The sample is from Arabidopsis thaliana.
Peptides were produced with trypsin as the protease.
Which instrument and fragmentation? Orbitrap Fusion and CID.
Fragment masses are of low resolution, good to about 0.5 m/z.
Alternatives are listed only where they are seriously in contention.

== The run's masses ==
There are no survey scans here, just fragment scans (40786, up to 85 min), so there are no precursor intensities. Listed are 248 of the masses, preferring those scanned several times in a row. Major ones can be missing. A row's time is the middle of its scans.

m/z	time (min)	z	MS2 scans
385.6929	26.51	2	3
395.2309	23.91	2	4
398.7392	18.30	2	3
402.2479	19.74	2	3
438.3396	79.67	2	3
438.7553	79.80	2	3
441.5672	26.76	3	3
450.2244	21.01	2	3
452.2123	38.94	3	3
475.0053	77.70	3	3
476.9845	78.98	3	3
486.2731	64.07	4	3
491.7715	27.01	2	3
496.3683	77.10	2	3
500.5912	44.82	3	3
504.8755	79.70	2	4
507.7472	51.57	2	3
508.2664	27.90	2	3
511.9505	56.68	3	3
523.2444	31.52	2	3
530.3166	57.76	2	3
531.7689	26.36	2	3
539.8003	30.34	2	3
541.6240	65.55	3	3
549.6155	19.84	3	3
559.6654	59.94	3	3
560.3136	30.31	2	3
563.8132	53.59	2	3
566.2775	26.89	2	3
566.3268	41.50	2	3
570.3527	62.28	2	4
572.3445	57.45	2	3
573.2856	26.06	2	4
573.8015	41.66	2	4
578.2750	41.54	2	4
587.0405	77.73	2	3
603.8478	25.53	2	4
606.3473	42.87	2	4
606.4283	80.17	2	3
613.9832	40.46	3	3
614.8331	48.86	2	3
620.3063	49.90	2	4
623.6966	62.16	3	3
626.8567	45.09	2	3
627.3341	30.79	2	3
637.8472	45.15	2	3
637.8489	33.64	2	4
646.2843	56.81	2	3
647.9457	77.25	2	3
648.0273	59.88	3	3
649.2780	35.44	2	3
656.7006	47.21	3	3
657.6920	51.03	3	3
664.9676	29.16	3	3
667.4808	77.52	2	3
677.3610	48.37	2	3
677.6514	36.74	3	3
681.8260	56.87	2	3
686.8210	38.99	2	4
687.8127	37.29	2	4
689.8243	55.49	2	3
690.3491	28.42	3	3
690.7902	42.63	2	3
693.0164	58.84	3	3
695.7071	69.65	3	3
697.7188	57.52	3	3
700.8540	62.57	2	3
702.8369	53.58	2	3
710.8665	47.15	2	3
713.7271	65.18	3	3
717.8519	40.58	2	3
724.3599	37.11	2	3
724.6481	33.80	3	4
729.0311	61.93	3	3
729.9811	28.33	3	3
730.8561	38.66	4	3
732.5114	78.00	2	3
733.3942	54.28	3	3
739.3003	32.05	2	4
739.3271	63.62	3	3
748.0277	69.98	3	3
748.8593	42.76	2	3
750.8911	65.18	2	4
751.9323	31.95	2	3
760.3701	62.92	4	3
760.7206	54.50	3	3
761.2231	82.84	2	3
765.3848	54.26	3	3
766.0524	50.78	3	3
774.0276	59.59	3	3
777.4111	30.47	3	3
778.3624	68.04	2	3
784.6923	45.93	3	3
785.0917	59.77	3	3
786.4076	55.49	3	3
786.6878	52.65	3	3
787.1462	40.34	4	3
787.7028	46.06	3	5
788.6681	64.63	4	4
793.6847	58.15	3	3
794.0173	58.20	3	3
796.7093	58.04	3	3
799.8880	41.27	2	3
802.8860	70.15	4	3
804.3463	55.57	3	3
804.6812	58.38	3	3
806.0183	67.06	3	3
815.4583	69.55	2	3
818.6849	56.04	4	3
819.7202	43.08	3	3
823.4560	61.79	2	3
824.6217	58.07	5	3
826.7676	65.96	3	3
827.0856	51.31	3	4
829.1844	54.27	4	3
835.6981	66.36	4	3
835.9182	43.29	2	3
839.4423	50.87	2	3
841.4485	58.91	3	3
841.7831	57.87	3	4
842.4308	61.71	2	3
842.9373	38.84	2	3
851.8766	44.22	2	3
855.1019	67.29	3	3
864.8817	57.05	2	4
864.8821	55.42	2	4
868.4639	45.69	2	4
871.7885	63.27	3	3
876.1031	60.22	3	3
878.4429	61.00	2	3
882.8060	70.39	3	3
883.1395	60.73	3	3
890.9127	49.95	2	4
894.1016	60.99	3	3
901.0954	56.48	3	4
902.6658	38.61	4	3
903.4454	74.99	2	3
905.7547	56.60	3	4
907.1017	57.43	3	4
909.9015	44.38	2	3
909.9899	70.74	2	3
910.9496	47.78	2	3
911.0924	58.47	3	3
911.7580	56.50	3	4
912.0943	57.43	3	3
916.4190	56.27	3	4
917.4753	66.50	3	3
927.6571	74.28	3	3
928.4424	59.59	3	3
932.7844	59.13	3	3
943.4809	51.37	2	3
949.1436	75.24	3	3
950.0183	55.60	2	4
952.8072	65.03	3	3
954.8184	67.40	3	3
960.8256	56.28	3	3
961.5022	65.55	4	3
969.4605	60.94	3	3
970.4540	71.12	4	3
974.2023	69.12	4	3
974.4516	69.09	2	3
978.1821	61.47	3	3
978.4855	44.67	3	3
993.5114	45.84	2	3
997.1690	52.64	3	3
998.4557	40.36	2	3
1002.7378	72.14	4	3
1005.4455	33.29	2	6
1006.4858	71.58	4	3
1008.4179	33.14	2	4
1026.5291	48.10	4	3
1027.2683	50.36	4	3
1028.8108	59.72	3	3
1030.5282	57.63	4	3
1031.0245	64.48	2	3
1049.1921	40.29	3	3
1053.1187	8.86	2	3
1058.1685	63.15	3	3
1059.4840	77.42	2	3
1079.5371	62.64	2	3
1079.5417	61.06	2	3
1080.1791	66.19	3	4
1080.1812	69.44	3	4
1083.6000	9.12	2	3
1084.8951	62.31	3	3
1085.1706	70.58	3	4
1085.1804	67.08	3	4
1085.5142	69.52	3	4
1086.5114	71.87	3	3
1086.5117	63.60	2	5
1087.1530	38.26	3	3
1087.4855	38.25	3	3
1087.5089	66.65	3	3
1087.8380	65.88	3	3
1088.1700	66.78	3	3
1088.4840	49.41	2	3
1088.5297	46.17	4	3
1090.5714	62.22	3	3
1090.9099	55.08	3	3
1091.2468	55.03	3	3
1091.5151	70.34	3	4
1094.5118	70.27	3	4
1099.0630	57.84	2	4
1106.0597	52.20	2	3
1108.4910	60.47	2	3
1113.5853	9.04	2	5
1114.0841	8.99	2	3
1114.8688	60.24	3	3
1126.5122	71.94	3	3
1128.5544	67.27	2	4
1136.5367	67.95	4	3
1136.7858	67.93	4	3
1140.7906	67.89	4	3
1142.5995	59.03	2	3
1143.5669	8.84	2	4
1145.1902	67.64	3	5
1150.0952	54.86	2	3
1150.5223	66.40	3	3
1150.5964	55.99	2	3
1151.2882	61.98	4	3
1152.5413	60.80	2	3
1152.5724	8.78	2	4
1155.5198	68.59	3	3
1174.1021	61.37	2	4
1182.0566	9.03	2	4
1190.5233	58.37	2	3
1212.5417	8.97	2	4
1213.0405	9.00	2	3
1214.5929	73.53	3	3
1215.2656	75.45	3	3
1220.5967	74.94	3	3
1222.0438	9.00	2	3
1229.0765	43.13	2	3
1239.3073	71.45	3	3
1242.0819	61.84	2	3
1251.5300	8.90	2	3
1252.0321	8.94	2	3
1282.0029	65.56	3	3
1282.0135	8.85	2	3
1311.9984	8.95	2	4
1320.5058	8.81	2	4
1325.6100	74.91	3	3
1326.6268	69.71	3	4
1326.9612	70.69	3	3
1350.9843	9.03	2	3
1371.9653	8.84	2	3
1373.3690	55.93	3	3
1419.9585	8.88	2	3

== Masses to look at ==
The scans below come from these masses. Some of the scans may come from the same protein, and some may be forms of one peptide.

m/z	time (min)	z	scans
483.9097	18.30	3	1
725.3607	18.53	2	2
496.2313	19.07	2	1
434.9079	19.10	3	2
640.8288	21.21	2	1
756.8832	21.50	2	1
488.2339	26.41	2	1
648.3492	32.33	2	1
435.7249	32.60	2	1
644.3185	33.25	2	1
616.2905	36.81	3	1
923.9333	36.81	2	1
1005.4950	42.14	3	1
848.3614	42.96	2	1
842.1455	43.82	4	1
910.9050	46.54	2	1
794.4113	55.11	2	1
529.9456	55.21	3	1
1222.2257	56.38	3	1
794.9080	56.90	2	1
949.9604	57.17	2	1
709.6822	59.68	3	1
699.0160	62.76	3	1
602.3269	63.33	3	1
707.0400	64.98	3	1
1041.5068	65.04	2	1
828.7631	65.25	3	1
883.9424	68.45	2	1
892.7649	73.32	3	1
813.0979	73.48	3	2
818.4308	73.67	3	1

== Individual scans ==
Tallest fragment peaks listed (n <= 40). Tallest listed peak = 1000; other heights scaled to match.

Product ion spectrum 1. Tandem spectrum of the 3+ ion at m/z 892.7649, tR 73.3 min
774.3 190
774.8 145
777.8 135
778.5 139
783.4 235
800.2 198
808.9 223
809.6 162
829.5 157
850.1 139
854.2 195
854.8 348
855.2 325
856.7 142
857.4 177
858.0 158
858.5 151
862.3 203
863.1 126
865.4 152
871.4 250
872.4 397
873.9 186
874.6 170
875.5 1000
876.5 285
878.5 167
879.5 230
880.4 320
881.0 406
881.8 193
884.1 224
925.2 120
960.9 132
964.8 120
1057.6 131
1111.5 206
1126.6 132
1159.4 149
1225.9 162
Ion assignments: 857.4 -> y(14)^2 or b(15)-H2O^2, 1111.5 -> y(19)^2
Suggested sequence: YFSGNPLALSLYEEM[Oxidation]LSHMKSDK, 0.20; alternatively YFSGNPLALSLYEEMLSHM[Oxidation]KSDK, 0.15; alternatively another sequence or form, 0.65
Positional isomers that this scan does not fully resolve.

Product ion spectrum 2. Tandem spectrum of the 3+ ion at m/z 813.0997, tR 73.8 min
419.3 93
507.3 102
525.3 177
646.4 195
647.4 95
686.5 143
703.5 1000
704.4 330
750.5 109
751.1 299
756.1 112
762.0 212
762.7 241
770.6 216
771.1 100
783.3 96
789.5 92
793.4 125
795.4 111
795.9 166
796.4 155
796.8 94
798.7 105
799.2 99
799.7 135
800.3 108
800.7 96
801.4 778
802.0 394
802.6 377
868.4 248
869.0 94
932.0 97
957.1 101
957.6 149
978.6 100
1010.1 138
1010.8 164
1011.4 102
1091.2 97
Ion assignments: 419.3 -> y(4), 507.3 -> b(6)-H2O, 525.3 -> b(6), 646.4 -> y(6), 647.4 -> y(6)+i, 686.5 -> y(7)-NH3, 703.5 -> y(7), 704.4 -> y(7)+i, 762.0 -> b(16)^2, 957.1 -> y(19)^2, 978.6 -> b(11), 1010.1 -> b(21)^2
Suggested sequence: GLSGPLPADVAMELNGVLGNLNGTK, 0.60; alternatively another sequence or form, 0.40

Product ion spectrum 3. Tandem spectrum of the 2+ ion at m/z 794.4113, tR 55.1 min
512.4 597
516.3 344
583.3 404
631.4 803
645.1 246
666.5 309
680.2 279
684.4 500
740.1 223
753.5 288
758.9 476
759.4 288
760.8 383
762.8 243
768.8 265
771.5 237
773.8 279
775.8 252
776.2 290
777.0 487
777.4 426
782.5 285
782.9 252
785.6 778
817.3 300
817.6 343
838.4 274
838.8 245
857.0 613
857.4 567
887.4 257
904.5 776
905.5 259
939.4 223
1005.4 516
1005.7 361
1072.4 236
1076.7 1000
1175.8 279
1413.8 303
Ion assignments: 512.4 -> b(5), 516.3 -> y(4), 583.3 -> b(6), 631.4 -> y(5), 645.1 -> y(11)^2, 666.5 -> b(7)-H2O, 684.4 -> b(7), 753.5 -> b(8)-H2O, 758.9 -> y(13)^2, 771.5 -> b(8), 785.6 -> prec-H2O^2, 817.6 -> y(6), 887.4 -> y(7)-NH3, 904.5 -> y(7), 905.5 -> y(7)+i, 939.4 -> b(9)-H2O, 1005.4 -> y(8), 1072.4 -> b(10), 1076.7 -> y(9), 1175.8 -> y(10), 1413.8 -> b(13)
Suggested sequence: ADILVATSWDNQVR, 0.99

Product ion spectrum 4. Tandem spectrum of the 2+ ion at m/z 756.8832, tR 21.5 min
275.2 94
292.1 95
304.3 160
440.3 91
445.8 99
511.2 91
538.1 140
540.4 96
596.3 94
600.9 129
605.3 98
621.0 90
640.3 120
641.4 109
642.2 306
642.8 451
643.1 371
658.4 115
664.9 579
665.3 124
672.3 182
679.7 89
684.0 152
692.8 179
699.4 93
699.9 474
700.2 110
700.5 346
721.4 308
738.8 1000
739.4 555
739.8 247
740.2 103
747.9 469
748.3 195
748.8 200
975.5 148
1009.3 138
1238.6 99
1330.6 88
Ion assignments: 275.2 -> y(2), 304.3 -> b(3)-H2O, 538.1 -> b(5), 596.3 -> y(10)^2, 664.9 -> y(11)^2, 684.0 -> b(12)^2, 721.4 -> y(12)^2, 747.9 -> prec-H2O^2, 975.5 -> y(8), 1238.6 -> b(11)
Suggested sequence: AIHSEPNFRGEQK, 0.99

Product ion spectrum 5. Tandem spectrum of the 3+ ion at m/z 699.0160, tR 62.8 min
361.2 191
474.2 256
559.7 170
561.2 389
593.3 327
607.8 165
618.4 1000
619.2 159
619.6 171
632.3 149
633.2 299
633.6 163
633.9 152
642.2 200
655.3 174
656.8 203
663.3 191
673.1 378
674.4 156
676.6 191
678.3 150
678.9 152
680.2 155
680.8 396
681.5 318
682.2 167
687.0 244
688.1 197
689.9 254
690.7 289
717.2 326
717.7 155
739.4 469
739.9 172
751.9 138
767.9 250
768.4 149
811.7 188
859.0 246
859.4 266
Ion assignments: 361.2 -> y(3), 474.2 -> y(4), 559.7 -> b(10)^2, 561.2 -> y(5), 593.3 -> b(5), 618.4 -> y(6), 633.2 -> b(11)^2, 680.8 -> b(12)-H2O^2, 689.9 -> b(12)^2, 717.2 -> y(7), 739.4 -> b(13)^2, 751.9 -> y(14)^2, 767.9 -> b(14)^2
Suggested sequence: C[Propionamide]VTAFPDQQGFLVGSIEGR, 0.35; alternatively another sequence or form, 0.65

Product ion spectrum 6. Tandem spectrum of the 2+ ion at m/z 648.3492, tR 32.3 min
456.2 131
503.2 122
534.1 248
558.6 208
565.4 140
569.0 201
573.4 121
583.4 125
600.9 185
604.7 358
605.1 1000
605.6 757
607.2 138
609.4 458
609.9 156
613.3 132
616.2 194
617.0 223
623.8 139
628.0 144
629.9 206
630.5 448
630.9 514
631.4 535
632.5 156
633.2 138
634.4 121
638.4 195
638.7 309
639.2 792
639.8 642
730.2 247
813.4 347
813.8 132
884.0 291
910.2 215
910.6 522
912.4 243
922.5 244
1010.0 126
Ion assignments: 503.2 -> y(4), 633.2 -> y(5)-NH3, 639.2 -> prec-H2O^2, 813.4 -> y(6), 912.4 -> y(7), 922.5 -> b(7)
Suggested sequence: LRNVYFEQAR, 0.90

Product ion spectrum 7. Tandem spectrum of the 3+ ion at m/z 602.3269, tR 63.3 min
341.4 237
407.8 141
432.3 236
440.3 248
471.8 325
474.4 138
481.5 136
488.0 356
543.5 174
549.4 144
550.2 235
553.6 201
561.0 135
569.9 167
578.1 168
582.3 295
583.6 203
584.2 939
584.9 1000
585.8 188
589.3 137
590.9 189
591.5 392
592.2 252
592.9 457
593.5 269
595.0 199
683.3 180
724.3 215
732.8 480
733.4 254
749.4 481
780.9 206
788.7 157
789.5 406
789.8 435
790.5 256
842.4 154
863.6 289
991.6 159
Ion assignments: 341.4 -> b(3), 407.8 -> b(7)^2, 432.3 -> y(7)^2, 440.3 -> b(4), 471.8 -> b(8)^2, 732.8 -> y(12)^2, 749.4 -> y(6), 789.8 -> y(13)^2, 863.6 -> y(7), 991.6 -> y(8)
Suggested sequence: NLIVFNLQNPQTEFK, 0.90

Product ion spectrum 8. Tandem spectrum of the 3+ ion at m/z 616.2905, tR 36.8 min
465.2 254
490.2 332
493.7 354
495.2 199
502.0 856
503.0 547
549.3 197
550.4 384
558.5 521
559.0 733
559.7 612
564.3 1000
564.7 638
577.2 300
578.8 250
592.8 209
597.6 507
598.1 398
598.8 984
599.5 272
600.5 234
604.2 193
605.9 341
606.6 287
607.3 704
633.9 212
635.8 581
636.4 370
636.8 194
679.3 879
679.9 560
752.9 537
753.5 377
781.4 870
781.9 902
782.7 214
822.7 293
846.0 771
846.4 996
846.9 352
Ion assignments: 465.2 -> y(8)^2, 490.2 -> b(5), 493.7 -> y(9)^2, 549.3 -> a(6), 550.4 -> y(10)^2, 577.2 -> b(6), 578.8 -> y(11)^2, 607.3 -> y(12)^2, 635.8 -> y(13)^2, 679.3 -> y(14)^2, 752.9 -> y(15)^2, 781.4 -> y(16)^2, 846.0 -> y(17)^2
Suggested sequence: GVEGFSGGGIGSPMHQSSR, 0.99

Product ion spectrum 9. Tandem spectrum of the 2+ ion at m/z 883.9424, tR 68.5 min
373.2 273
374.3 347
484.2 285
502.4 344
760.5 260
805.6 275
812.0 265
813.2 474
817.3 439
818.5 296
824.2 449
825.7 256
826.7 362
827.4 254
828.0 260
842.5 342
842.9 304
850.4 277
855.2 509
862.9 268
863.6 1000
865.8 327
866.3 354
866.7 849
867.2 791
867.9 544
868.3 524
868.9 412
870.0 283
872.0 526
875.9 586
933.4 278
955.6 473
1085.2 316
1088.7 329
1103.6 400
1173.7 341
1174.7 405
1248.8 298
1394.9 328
Ion assignments: 373.2 -> y(3), 374.3 -> b(3), 484.2 -> y(4)-H2O, 502.4 -> y(4), 842.5 -> y(7), 955.6 -> y(8), 1173.7 -> y(10), 1248.8 -> b(11)-NH3, 1394.9 -> b(12)
Suggested sequence: C[Carbamidomethyl]NVGYAFINLIEPEK, 0.90

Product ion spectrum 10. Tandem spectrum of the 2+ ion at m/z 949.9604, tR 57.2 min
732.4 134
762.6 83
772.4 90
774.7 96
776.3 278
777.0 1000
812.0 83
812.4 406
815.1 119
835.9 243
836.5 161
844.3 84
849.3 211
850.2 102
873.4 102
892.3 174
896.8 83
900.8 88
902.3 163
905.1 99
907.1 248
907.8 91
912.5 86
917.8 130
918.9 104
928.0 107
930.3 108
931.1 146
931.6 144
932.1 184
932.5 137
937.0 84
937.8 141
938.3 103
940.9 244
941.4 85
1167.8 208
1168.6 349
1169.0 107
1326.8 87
Ion assignments: 762.6 -> y(13)^2, 835.9 -> y(14)^2, 930.3 -> b(8)-H2O, 940.9 -> prec-H2O^2
Suggested sequence: EVFDQDTISSLEKEMK, 0.60; alternatively another sequence or form, 0.40

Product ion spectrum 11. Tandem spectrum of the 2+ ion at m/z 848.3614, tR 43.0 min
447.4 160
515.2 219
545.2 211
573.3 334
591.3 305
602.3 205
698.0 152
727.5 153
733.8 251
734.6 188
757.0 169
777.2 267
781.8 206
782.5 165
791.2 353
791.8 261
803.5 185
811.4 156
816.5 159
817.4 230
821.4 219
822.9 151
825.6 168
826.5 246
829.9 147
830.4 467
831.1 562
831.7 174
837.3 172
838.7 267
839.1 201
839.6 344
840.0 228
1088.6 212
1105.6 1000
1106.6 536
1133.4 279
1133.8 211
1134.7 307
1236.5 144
Ion assignments: 515.2 -> y(4), 573.3 -> b(6)-H2O, 591.3 -> b(6), 602.3 -> y(5), 839.6 -> prec-H2O^2, 1088.6 -> y(10)-NH3, 1105.6 -> y(10), 1106.6 -> y(10)+i, 1236.5 -> y(11)
Suggested sequence: SPMGSMPGSFDSPNER, 0.90

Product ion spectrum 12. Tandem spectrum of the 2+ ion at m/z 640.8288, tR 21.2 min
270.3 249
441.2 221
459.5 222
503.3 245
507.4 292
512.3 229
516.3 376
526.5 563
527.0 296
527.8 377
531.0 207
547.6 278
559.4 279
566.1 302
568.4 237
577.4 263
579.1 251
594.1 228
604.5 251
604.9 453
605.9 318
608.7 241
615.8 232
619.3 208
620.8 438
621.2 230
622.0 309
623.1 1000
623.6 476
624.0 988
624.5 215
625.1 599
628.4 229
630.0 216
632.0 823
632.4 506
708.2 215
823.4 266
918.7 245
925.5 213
Ion assignments: 441.2 -> y(4)-H2O, 459.5 -> y(8)^2 or y(4), 632.0 -> prec-H2O^2, 708.2 -> b(6)
Suggested sequence: YSISKENPSQK, 0.95

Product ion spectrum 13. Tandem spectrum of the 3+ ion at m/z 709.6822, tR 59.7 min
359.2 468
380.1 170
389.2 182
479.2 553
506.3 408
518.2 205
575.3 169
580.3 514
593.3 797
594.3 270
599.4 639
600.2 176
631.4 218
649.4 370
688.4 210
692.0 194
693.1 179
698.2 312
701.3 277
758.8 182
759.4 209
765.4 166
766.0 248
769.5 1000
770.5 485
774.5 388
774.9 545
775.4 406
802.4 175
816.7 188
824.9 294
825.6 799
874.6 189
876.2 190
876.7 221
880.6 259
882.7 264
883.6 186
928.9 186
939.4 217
Ion assignments: 359.2 -> y(3), 380.1 -> b(3), 479.2 -> b(4), 506.3 -> y(4), 575.3 -> y(5)-H2O, 580.3 -> b(5), 593.3 -> y(5), 594.3 -> y(5)+i, 688.4 -> y(6)-H2O, 774.5 -> y(15)^2, 802.4 -> b(16)-H2O^2, 824.9 -> y(16)^2, 874.6 -> y(17)^2, 880.6 -> y(8)
Suggested sequence: SYEVTPSPADSISSLSFSPR, 0.90

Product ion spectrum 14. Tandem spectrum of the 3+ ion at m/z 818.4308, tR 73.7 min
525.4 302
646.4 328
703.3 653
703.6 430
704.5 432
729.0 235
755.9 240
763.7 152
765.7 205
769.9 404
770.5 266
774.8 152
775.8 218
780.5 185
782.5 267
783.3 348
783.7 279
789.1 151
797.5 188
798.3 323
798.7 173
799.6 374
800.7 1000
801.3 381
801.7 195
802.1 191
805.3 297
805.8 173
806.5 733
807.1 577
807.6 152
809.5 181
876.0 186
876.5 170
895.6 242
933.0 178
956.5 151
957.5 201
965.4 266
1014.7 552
Ion assignments: 525.4 -> b(6), 646.4 -> y(6), 703.3 -> y(7), 769.9 -> b(16)^2, 876.0 -> b(18)^2, 895.6 -> b(19)-H2O^2, 965.4 -> y(19)^2
Suggested sequence: GLSGPLPADVAM[Oxidation]ELNGVLGNLNGTK, 0.60; alternatively another sequence or form, 0.40

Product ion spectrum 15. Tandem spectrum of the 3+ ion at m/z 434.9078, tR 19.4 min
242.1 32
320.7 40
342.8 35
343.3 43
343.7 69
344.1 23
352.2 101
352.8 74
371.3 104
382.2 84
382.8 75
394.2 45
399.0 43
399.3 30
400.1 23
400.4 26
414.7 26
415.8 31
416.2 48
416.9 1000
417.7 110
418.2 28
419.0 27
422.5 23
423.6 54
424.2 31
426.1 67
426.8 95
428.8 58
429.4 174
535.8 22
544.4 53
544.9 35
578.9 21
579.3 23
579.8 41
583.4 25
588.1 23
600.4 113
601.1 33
Ion assignments: none
Suggested sequence: no peptide assigned

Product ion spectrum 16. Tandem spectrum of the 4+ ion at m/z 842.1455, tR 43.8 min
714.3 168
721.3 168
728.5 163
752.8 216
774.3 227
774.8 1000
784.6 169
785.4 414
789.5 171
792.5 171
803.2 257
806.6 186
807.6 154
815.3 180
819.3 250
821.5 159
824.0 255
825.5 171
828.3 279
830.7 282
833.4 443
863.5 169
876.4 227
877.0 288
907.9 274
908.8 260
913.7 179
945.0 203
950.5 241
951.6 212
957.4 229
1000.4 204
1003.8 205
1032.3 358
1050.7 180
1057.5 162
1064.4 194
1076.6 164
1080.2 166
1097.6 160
Ion assignments: 721.3 -> b(7)-H2O, 863.5 -> y(8), 950.5 -> y(9), 1000.4 -> y(18)^2, 1032.3 -> y(28)^3, 1097.6 -> y(10)
Suggested sequence: ASISHDQPVLC[Carbamidomethyl]SAWKDDGTTVFSGGC[Carbamidomethyl]DKQAK, 0.90

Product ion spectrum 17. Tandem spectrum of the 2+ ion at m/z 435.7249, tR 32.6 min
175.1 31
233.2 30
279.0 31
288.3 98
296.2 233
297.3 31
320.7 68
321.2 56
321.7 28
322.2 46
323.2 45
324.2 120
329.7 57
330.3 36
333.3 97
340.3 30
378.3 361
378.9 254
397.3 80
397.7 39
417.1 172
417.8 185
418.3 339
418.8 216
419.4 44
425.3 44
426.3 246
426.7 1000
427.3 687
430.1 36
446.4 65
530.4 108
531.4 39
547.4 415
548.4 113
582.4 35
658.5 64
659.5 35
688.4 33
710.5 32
Ion assignments: 296.2 -> a(2), 324.2 -> b(2), 333.3 -> y(3), 397.3 -> a(3), 425.3 -> b(3), 426.7 -> prec-H2O^2, 446.4 -> y(4), 530.4 -> y(5)-NH3, 531.4 -> y(5)-NH3+i, 547.4 -> y(5), 548.4 -> y(5)+i, 710.5 -> y(6)
Suggested sequence: C[Carbamidomethyl]YTLSVK, 0.95

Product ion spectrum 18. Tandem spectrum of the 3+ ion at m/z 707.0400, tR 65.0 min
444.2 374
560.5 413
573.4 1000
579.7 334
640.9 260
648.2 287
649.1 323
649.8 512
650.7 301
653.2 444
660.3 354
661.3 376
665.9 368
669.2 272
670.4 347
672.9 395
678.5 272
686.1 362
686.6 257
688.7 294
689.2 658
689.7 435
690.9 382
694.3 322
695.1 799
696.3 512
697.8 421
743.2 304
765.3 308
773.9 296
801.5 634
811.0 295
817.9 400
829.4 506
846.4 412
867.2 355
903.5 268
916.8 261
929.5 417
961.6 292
Ion assignments: 444.2 -> y(4), 560.5 -> b(11)^2, 573.4 -> y(5), 579.7 -> y(11)^2, 660.3 -> b(13)^2, 661.3 -> y(12)^2, 686.6 -> y(6), 773.9 -> b(15)^2, 801.5 -> y(7), 846.4 -> y(15)^2, 867.2 -> b(17)^2, 916.8 -> b(18)^2, 929.5 -> y(8), 961.6 -> b(9)
Suggested sequence: AGDAIEKLYGTAQDIEGVIR, 0.99

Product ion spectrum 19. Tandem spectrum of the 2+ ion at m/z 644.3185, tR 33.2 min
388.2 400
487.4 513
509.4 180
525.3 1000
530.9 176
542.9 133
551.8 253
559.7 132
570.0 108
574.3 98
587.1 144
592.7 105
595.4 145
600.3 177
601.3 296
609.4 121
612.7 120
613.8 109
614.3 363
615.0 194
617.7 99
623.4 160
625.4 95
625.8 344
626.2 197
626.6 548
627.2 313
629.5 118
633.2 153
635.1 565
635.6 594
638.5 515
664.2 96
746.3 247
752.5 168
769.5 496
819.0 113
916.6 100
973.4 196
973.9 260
Ion assignments: 388.2 -> y(3), 487.4 -> y(8)^2, 525.3 -> y(4), 551.8 -> y(9)^2, 635.6 -> prec-H2O^2, 638.5 -> y(5), 746.3 -> b(7)-NH3, 769.5 -> y(6), 916.6 -> y(7), 973.4 -> y(8)
Suggested sequence: ANEGFMIHNVR, 0.99

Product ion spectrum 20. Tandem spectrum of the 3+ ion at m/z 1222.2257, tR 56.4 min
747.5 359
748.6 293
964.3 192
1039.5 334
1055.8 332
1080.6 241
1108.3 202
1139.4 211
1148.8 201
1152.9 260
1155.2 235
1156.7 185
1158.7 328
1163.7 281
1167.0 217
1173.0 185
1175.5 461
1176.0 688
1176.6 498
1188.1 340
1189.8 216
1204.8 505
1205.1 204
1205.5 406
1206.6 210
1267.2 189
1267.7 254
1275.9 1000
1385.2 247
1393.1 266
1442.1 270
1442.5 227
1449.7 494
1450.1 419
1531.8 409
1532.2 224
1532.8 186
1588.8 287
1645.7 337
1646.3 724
Ion assignments: 747.5 -> y(6), 1176.0 -> y(21)^2, 1275.9 -> y(23)^2, 1393.1 -> y(25)^2 or b(26)-H2O^2, 1449.7 -> y(26)^2, 1588.8 -> b(15), 1645.7 -> y(29)^2
Suggested sequence: SSSIDNYNSFSISSVSENREETPNGTDPFLKEN, 0.90

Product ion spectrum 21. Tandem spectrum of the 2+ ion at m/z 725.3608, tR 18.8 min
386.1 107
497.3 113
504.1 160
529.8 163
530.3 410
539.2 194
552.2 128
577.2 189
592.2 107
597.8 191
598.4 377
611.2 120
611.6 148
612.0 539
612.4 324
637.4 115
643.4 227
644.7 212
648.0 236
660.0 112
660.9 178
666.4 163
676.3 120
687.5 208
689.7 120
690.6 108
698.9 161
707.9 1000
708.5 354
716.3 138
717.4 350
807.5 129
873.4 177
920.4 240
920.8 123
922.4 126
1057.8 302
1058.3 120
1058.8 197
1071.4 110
Ion assignments: 530.3 -> b(5), 577.2 -> y(5), 597.8 -> y(10)^2, 643.4 -> b(6), 716.3 -> prec-H2O^2, 873.4 -> b(8), 920.4 -> y(8), 1071.4 -> b(10)-NH3
Suggested sequence: VGVHHLDDSQQSK, 0.99

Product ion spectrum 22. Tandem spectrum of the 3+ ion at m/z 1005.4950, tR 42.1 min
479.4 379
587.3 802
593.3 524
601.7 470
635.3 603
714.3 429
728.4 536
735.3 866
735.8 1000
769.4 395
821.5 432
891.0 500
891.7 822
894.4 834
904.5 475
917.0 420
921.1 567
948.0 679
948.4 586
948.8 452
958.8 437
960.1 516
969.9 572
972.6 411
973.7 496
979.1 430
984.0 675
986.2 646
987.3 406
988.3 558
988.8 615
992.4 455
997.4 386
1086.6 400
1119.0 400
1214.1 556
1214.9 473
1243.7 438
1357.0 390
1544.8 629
Ion assignments: 587.3 -> b(6), 635.3 -> y(6), 735.8 -> y(14)^2, 821.5 -> y(8) or b(16)^2, 1214.1 -> y(23)^2, 1243.7 -> y(12), 1544.8 -> b(15)
Suggested sequence: KGGAC[Carbamidomethyl]IPPPPNLQVDPETGTYADGSTDKK picked at isotope +1, 0.90

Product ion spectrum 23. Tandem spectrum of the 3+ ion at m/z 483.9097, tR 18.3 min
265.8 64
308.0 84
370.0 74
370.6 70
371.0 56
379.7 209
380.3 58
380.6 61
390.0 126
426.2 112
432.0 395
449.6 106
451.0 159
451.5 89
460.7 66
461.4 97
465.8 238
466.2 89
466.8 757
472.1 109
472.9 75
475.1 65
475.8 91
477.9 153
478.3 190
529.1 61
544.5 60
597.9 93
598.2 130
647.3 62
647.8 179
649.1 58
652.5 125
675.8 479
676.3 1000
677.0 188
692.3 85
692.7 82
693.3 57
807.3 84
Ion assignments: 265.8 -> b(5)^2, 379.7 -> b(7)^2, 432.0 -> y(11)^3, 460.7 -> y(8)^2, 478.3 -> prec-H2O^3, 598.2 -> y(10)^2, 647.8 -> y(11)^2, 652.5 -> b(12)^2, 675.8 -> y(12)^2, 692.3 -> y(6), 807.3 -> y(7)
Suggested sequence: VGVHHLDDSQQSK, 0.99

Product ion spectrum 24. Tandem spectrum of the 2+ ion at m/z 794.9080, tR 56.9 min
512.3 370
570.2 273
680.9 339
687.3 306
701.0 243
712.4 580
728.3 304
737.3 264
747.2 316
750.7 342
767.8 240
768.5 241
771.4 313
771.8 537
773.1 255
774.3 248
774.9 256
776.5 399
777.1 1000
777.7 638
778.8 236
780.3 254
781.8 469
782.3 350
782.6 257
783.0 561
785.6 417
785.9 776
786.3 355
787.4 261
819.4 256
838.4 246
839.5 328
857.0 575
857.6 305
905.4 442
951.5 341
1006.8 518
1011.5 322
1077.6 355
Ion assignments: 512.3 -> b(5), 771.4 -> b(8), 785.9 -> prec-H2O^2, 905.4 -> y(7), 1006.8 -> y(8), 1077.6 -> y(9)
Suggested sequence: ADILVATSWDN[Deamidated]QVR, 0.25; alternatively ADILVATSWDNQ[Deamidated]VR, 0.15; alternatively another sequence or form, 0.60
Positional isomers that this scan does not fully resolve.

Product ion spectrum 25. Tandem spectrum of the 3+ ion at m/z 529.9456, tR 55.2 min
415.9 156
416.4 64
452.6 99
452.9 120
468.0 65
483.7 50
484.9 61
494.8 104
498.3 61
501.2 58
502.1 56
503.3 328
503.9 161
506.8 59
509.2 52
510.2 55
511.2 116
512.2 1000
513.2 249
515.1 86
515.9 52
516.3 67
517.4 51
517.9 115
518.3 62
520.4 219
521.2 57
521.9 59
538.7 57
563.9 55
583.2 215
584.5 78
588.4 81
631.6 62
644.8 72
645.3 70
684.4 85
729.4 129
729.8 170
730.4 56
Same neutral mass as scan 3, in a different charge state and at about the same time. The peaks in common include scan 3's b(5), b(6) and b(7).
Ion assignments: 452.9 -> y(7)^2, 503.3 -> y(8)^2, 512.2 -> b(5), 513.2 -> b(5)+i, 583.2 -> b(6), 588.4 -> y(10)^2, 684.4 -> b(7)
Suggested sequence: ADILVATSWDNQVR, 0.99

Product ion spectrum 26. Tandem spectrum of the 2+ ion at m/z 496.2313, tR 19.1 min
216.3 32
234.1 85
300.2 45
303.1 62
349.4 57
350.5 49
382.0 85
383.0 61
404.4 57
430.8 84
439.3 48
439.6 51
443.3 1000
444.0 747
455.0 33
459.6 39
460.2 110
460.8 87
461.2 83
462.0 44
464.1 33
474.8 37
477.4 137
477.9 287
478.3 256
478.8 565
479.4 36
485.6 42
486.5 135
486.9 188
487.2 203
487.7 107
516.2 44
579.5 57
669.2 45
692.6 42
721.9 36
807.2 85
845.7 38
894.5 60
Ion assignments: 300.2 -> b(3), 303.1 -> y(2), 404.4 -> y(6)^2, 487.2 -> prec-H2O^2, 807.2 -> y(6), 894.5 -> y(7)
Suggested sequence: PSDIM[Oxidation]EQR, 0.90

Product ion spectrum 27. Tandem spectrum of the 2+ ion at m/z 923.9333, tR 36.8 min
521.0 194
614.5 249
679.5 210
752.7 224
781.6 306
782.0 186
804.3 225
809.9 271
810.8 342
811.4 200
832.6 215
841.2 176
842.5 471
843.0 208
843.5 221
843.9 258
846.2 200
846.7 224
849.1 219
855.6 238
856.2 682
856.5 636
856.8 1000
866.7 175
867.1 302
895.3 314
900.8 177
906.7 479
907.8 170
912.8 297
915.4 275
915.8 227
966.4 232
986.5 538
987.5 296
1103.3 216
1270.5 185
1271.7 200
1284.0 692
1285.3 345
The same neutral mass as scan 8, at another charge and at about the same time. The peaks in common include scan 8's y(14)^2, y(16)^2 and y(17)^2.
Ion assignments: 614.5 -> y(5), 679.5 -> y(14)^2, 781.6 -> y(16)^2, 842.5 -> y(7), 846.2 -> y(17)^2, 895.3 -> y(18)^2, 915.8 -> prec-NH3^2, 986.5 -> y(9), 1270.5 -> y(13)
Suggested sequence: GVEGFSGGGIGSPMHQSSR, 0.99

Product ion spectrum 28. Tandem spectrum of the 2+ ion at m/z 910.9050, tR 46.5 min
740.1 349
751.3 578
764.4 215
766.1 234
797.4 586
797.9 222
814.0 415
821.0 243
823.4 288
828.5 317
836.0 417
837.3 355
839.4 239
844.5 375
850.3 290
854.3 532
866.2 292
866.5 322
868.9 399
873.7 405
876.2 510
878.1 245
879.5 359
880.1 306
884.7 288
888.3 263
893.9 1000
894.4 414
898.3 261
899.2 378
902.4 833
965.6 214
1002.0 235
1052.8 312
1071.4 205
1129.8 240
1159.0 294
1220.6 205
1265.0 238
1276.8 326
Ion assignments: 751.3 -> y(6), 839.4 -> b(7)-NH3, 866.5 -> y(7), 965.6 -> y(8)
Suggested sequence: NNDSDFYVDFAKEEK, 0.90

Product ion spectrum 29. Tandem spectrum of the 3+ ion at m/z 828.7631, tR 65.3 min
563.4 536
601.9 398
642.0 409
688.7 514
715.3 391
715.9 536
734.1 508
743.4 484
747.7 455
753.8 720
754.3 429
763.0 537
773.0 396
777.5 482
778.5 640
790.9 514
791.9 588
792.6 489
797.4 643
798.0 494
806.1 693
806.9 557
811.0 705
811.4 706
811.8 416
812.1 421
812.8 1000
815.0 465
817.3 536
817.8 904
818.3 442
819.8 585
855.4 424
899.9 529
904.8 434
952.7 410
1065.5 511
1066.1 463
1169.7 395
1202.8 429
Ion assignments: 563.4 -> y(5), 601.9 -> b(10)^2, 642.0 -> y(11)^2, 777.5 -> y(7), 1065.5 -> y(18)^2, 1169.7 -> b(20)^2, 1202.8 -> b(10)
Suggested sequence: ILQFWASKEVFDQDTISSLEK, 0.90

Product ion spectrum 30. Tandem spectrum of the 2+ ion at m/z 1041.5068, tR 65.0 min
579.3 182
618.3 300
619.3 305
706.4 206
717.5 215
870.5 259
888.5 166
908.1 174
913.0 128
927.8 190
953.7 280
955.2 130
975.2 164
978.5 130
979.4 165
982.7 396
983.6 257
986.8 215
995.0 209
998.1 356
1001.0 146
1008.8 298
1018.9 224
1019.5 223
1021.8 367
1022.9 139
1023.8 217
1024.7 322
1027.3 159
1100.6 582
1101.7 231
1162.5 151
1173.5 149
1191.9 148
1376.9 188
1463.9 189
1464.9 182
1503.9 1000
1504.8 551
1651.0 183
Ion assignments: 579.3 -> b(5), 618.3 -> y(6), 717.5 -> y(7), 1162.5 -> y(11), 1503.9 -> y(14), 1504.8 -> y(14)+i, 1651.0 -> y(15)
Suggested sequence: C[Carbamidomethyl]VTAFPDQ[Deamidated]QGFLVGSIEGR, 0.40; alternatively another sequence or form, 0.60

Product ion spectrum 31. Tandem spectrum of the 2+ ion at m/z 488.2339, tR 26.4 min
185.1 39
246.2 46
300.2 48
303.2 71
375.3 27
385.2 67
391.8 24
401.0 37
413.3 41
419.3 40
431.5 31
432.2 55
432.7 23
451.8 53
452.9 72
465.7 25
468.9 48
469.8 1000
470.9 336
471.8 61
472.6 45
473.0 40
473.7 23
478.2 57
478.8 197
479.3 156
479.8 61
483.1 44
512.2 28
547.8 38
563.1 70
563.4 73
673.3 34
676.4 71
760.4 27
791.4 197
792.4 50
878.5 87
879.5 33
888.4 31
Relative to scan 26, the neutral mass is about 15.99 Da lighter. Shared peaks include that scan's b(3) and y(2). Shifted by that mass: that scan's y(6) to 791.4, y(7) to 878.5.
Ion assignments: 185.1 -> b(2), 300.2 -> b(3), 303.2 -> y(2), 413.3 -> b(4), 432.2 -> y(3), 478.8 -> prec-H2O^2, 563.4 -> y(4), 673.3 -> b(6), 676.4 -> y(5), 791.4 -> y(6), 792.4 -> y(6)+i, 878.5 -> y(7), 879.5 -> y(7)+i
Suggested sequence: PSDIMEQR, 0.99

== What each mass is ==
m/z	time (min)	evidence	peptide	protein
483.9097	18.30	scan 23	VGVHHLDDSQQSK	RAE1
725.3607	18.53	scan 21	VGVHHLDDSQQSK	RAE1
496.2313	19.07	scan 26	PSDIM[Oxidation]EQR	ML1
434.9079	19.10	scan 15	unknown	-
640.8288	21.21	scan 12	YSISKENPSQK	ML1
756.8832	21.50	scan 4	AIHSEPNFRGEQK	GWD1
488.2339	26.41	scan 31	PSDIMEQR	ML1
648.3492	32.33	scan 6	LRNVYFEQAR	CID7
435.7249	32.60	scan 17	C[Carbamidomethyl]YTLSVK	RAE1
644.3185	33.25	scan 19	ANEGFMIHNVR	ML1
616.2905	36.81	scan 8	GVEGFSGGGIGSPMHQSSR	ML1
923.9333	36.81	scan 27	GVEGFSGGGIGSPMHQSSR	ML1
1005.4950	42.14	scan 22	KGGAC[Carbamidomethyl]IPPPPNLQVDPETGTYADGSTDKK picked at isotope +1	SWAP1
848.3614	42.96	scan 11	SPMGSMPGSFDSPNER	ML1
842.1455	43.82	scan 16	ASISHDQPVLC[Carbamidomethyl]SAWKDDGTTVFSGGC[Carbamidomethyl]DKQAK	RAE1
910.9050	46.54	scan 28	NNDSDFYVDFAKEEK	GWD1
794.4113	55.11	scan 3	ADILVATSWDNQVR	RAE1
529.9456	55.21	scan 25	ADILVATSWDNQVR	RAE1
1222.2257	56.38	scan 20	SSSIDNYNSFSISSVSENREETPNGTDPFLKEN	ML1
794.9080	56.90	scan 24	ADILVATSWDN[Deamidated]QVR (only a guess)	RAE1, if the peptide is right
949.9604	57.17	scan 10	EVFDQDTISSLEKEMK (uncertain)	SWAP1, if the peptide is right
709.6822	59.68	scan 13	SYEVTPSPADSISSLSFSPR	RAE1
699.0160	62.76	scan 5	C[Propionamide]VTAFPDQQGFLVGSIEGR (only a guess)	RAE1, if the peptide is right
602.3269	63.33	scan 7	NLIVFNLQNPQTEFK	RAE1
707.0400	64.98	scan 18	AGDAIEKLYGTAQDIEGVIR	GWD1
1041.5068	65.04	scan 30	C[Carbamidomethyl]VTAFPDQ[Deamidated]QGFLVGSIEGR (only a guess)	RAE1, if the peptide is right
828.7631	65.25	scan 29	ILQFWASKEVFDQDTISSLEK	SWAP1
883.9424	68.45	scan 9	C[Carbamidomethyl]NVGYAFINLIEPEK	ML1
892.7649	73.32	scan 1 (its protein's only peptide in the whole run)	YFSGNPLALSLYEEM[Oxidation]LSHMKSDK (only a guess)	Disease resistance protein (TIR-NBS-LRR class) (A0A1P8B096), if the peptide is right (rests on one peptide)
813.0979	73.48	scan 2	GLSGPLPADVAMELNGVLGNLNGTK (uncertain)	SWAP1, if the peptide is right
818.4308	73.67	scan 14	GLSGPLPADVAM[Oxidation]ELNGVLGNLNGTK (uncertain)	SWAP1, if the peptide is right

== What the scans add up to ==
- Scans 3, 7, 13, 16, 17, 21, 23 and 25: 6 peptides of Protein RAE1 (RAE1, Q38942). These scans cover residues 17-50, 67-97, 158-164, 176-190 and 221-233 of its 349 residues. Scans 5, 24 and 30 may belong here too.
- Scans 4, 18 and 28: 3 peptides of Alpha-glucan water dikinase 1, chloroplastic (GWD1, Q9SAC6). These scans cover residues 467-481, 679-691 and 1367-1386 of its 1399 residues.
- Scans 8, 9, 11, 12, 19, 20, 26, 27 and 31: 7 peptides of Protein MEI2-like 1 (ML1, Q8W4I9). These scans cover residues 2-9, 287-297, 519-548, 693-708, 785-799 and 883-915 of its 915 residues.
- Scans 22 and 29: 2 peptides of SUPPRESSOR-OF-WHITE-APRICOT/SURP RNA-binding domain containing protein 1 (SWAP1, O49570). These scans cover residues 382-402 and 576-604 of its 650 residues. Scans 2, 10 and 14 may belong here too.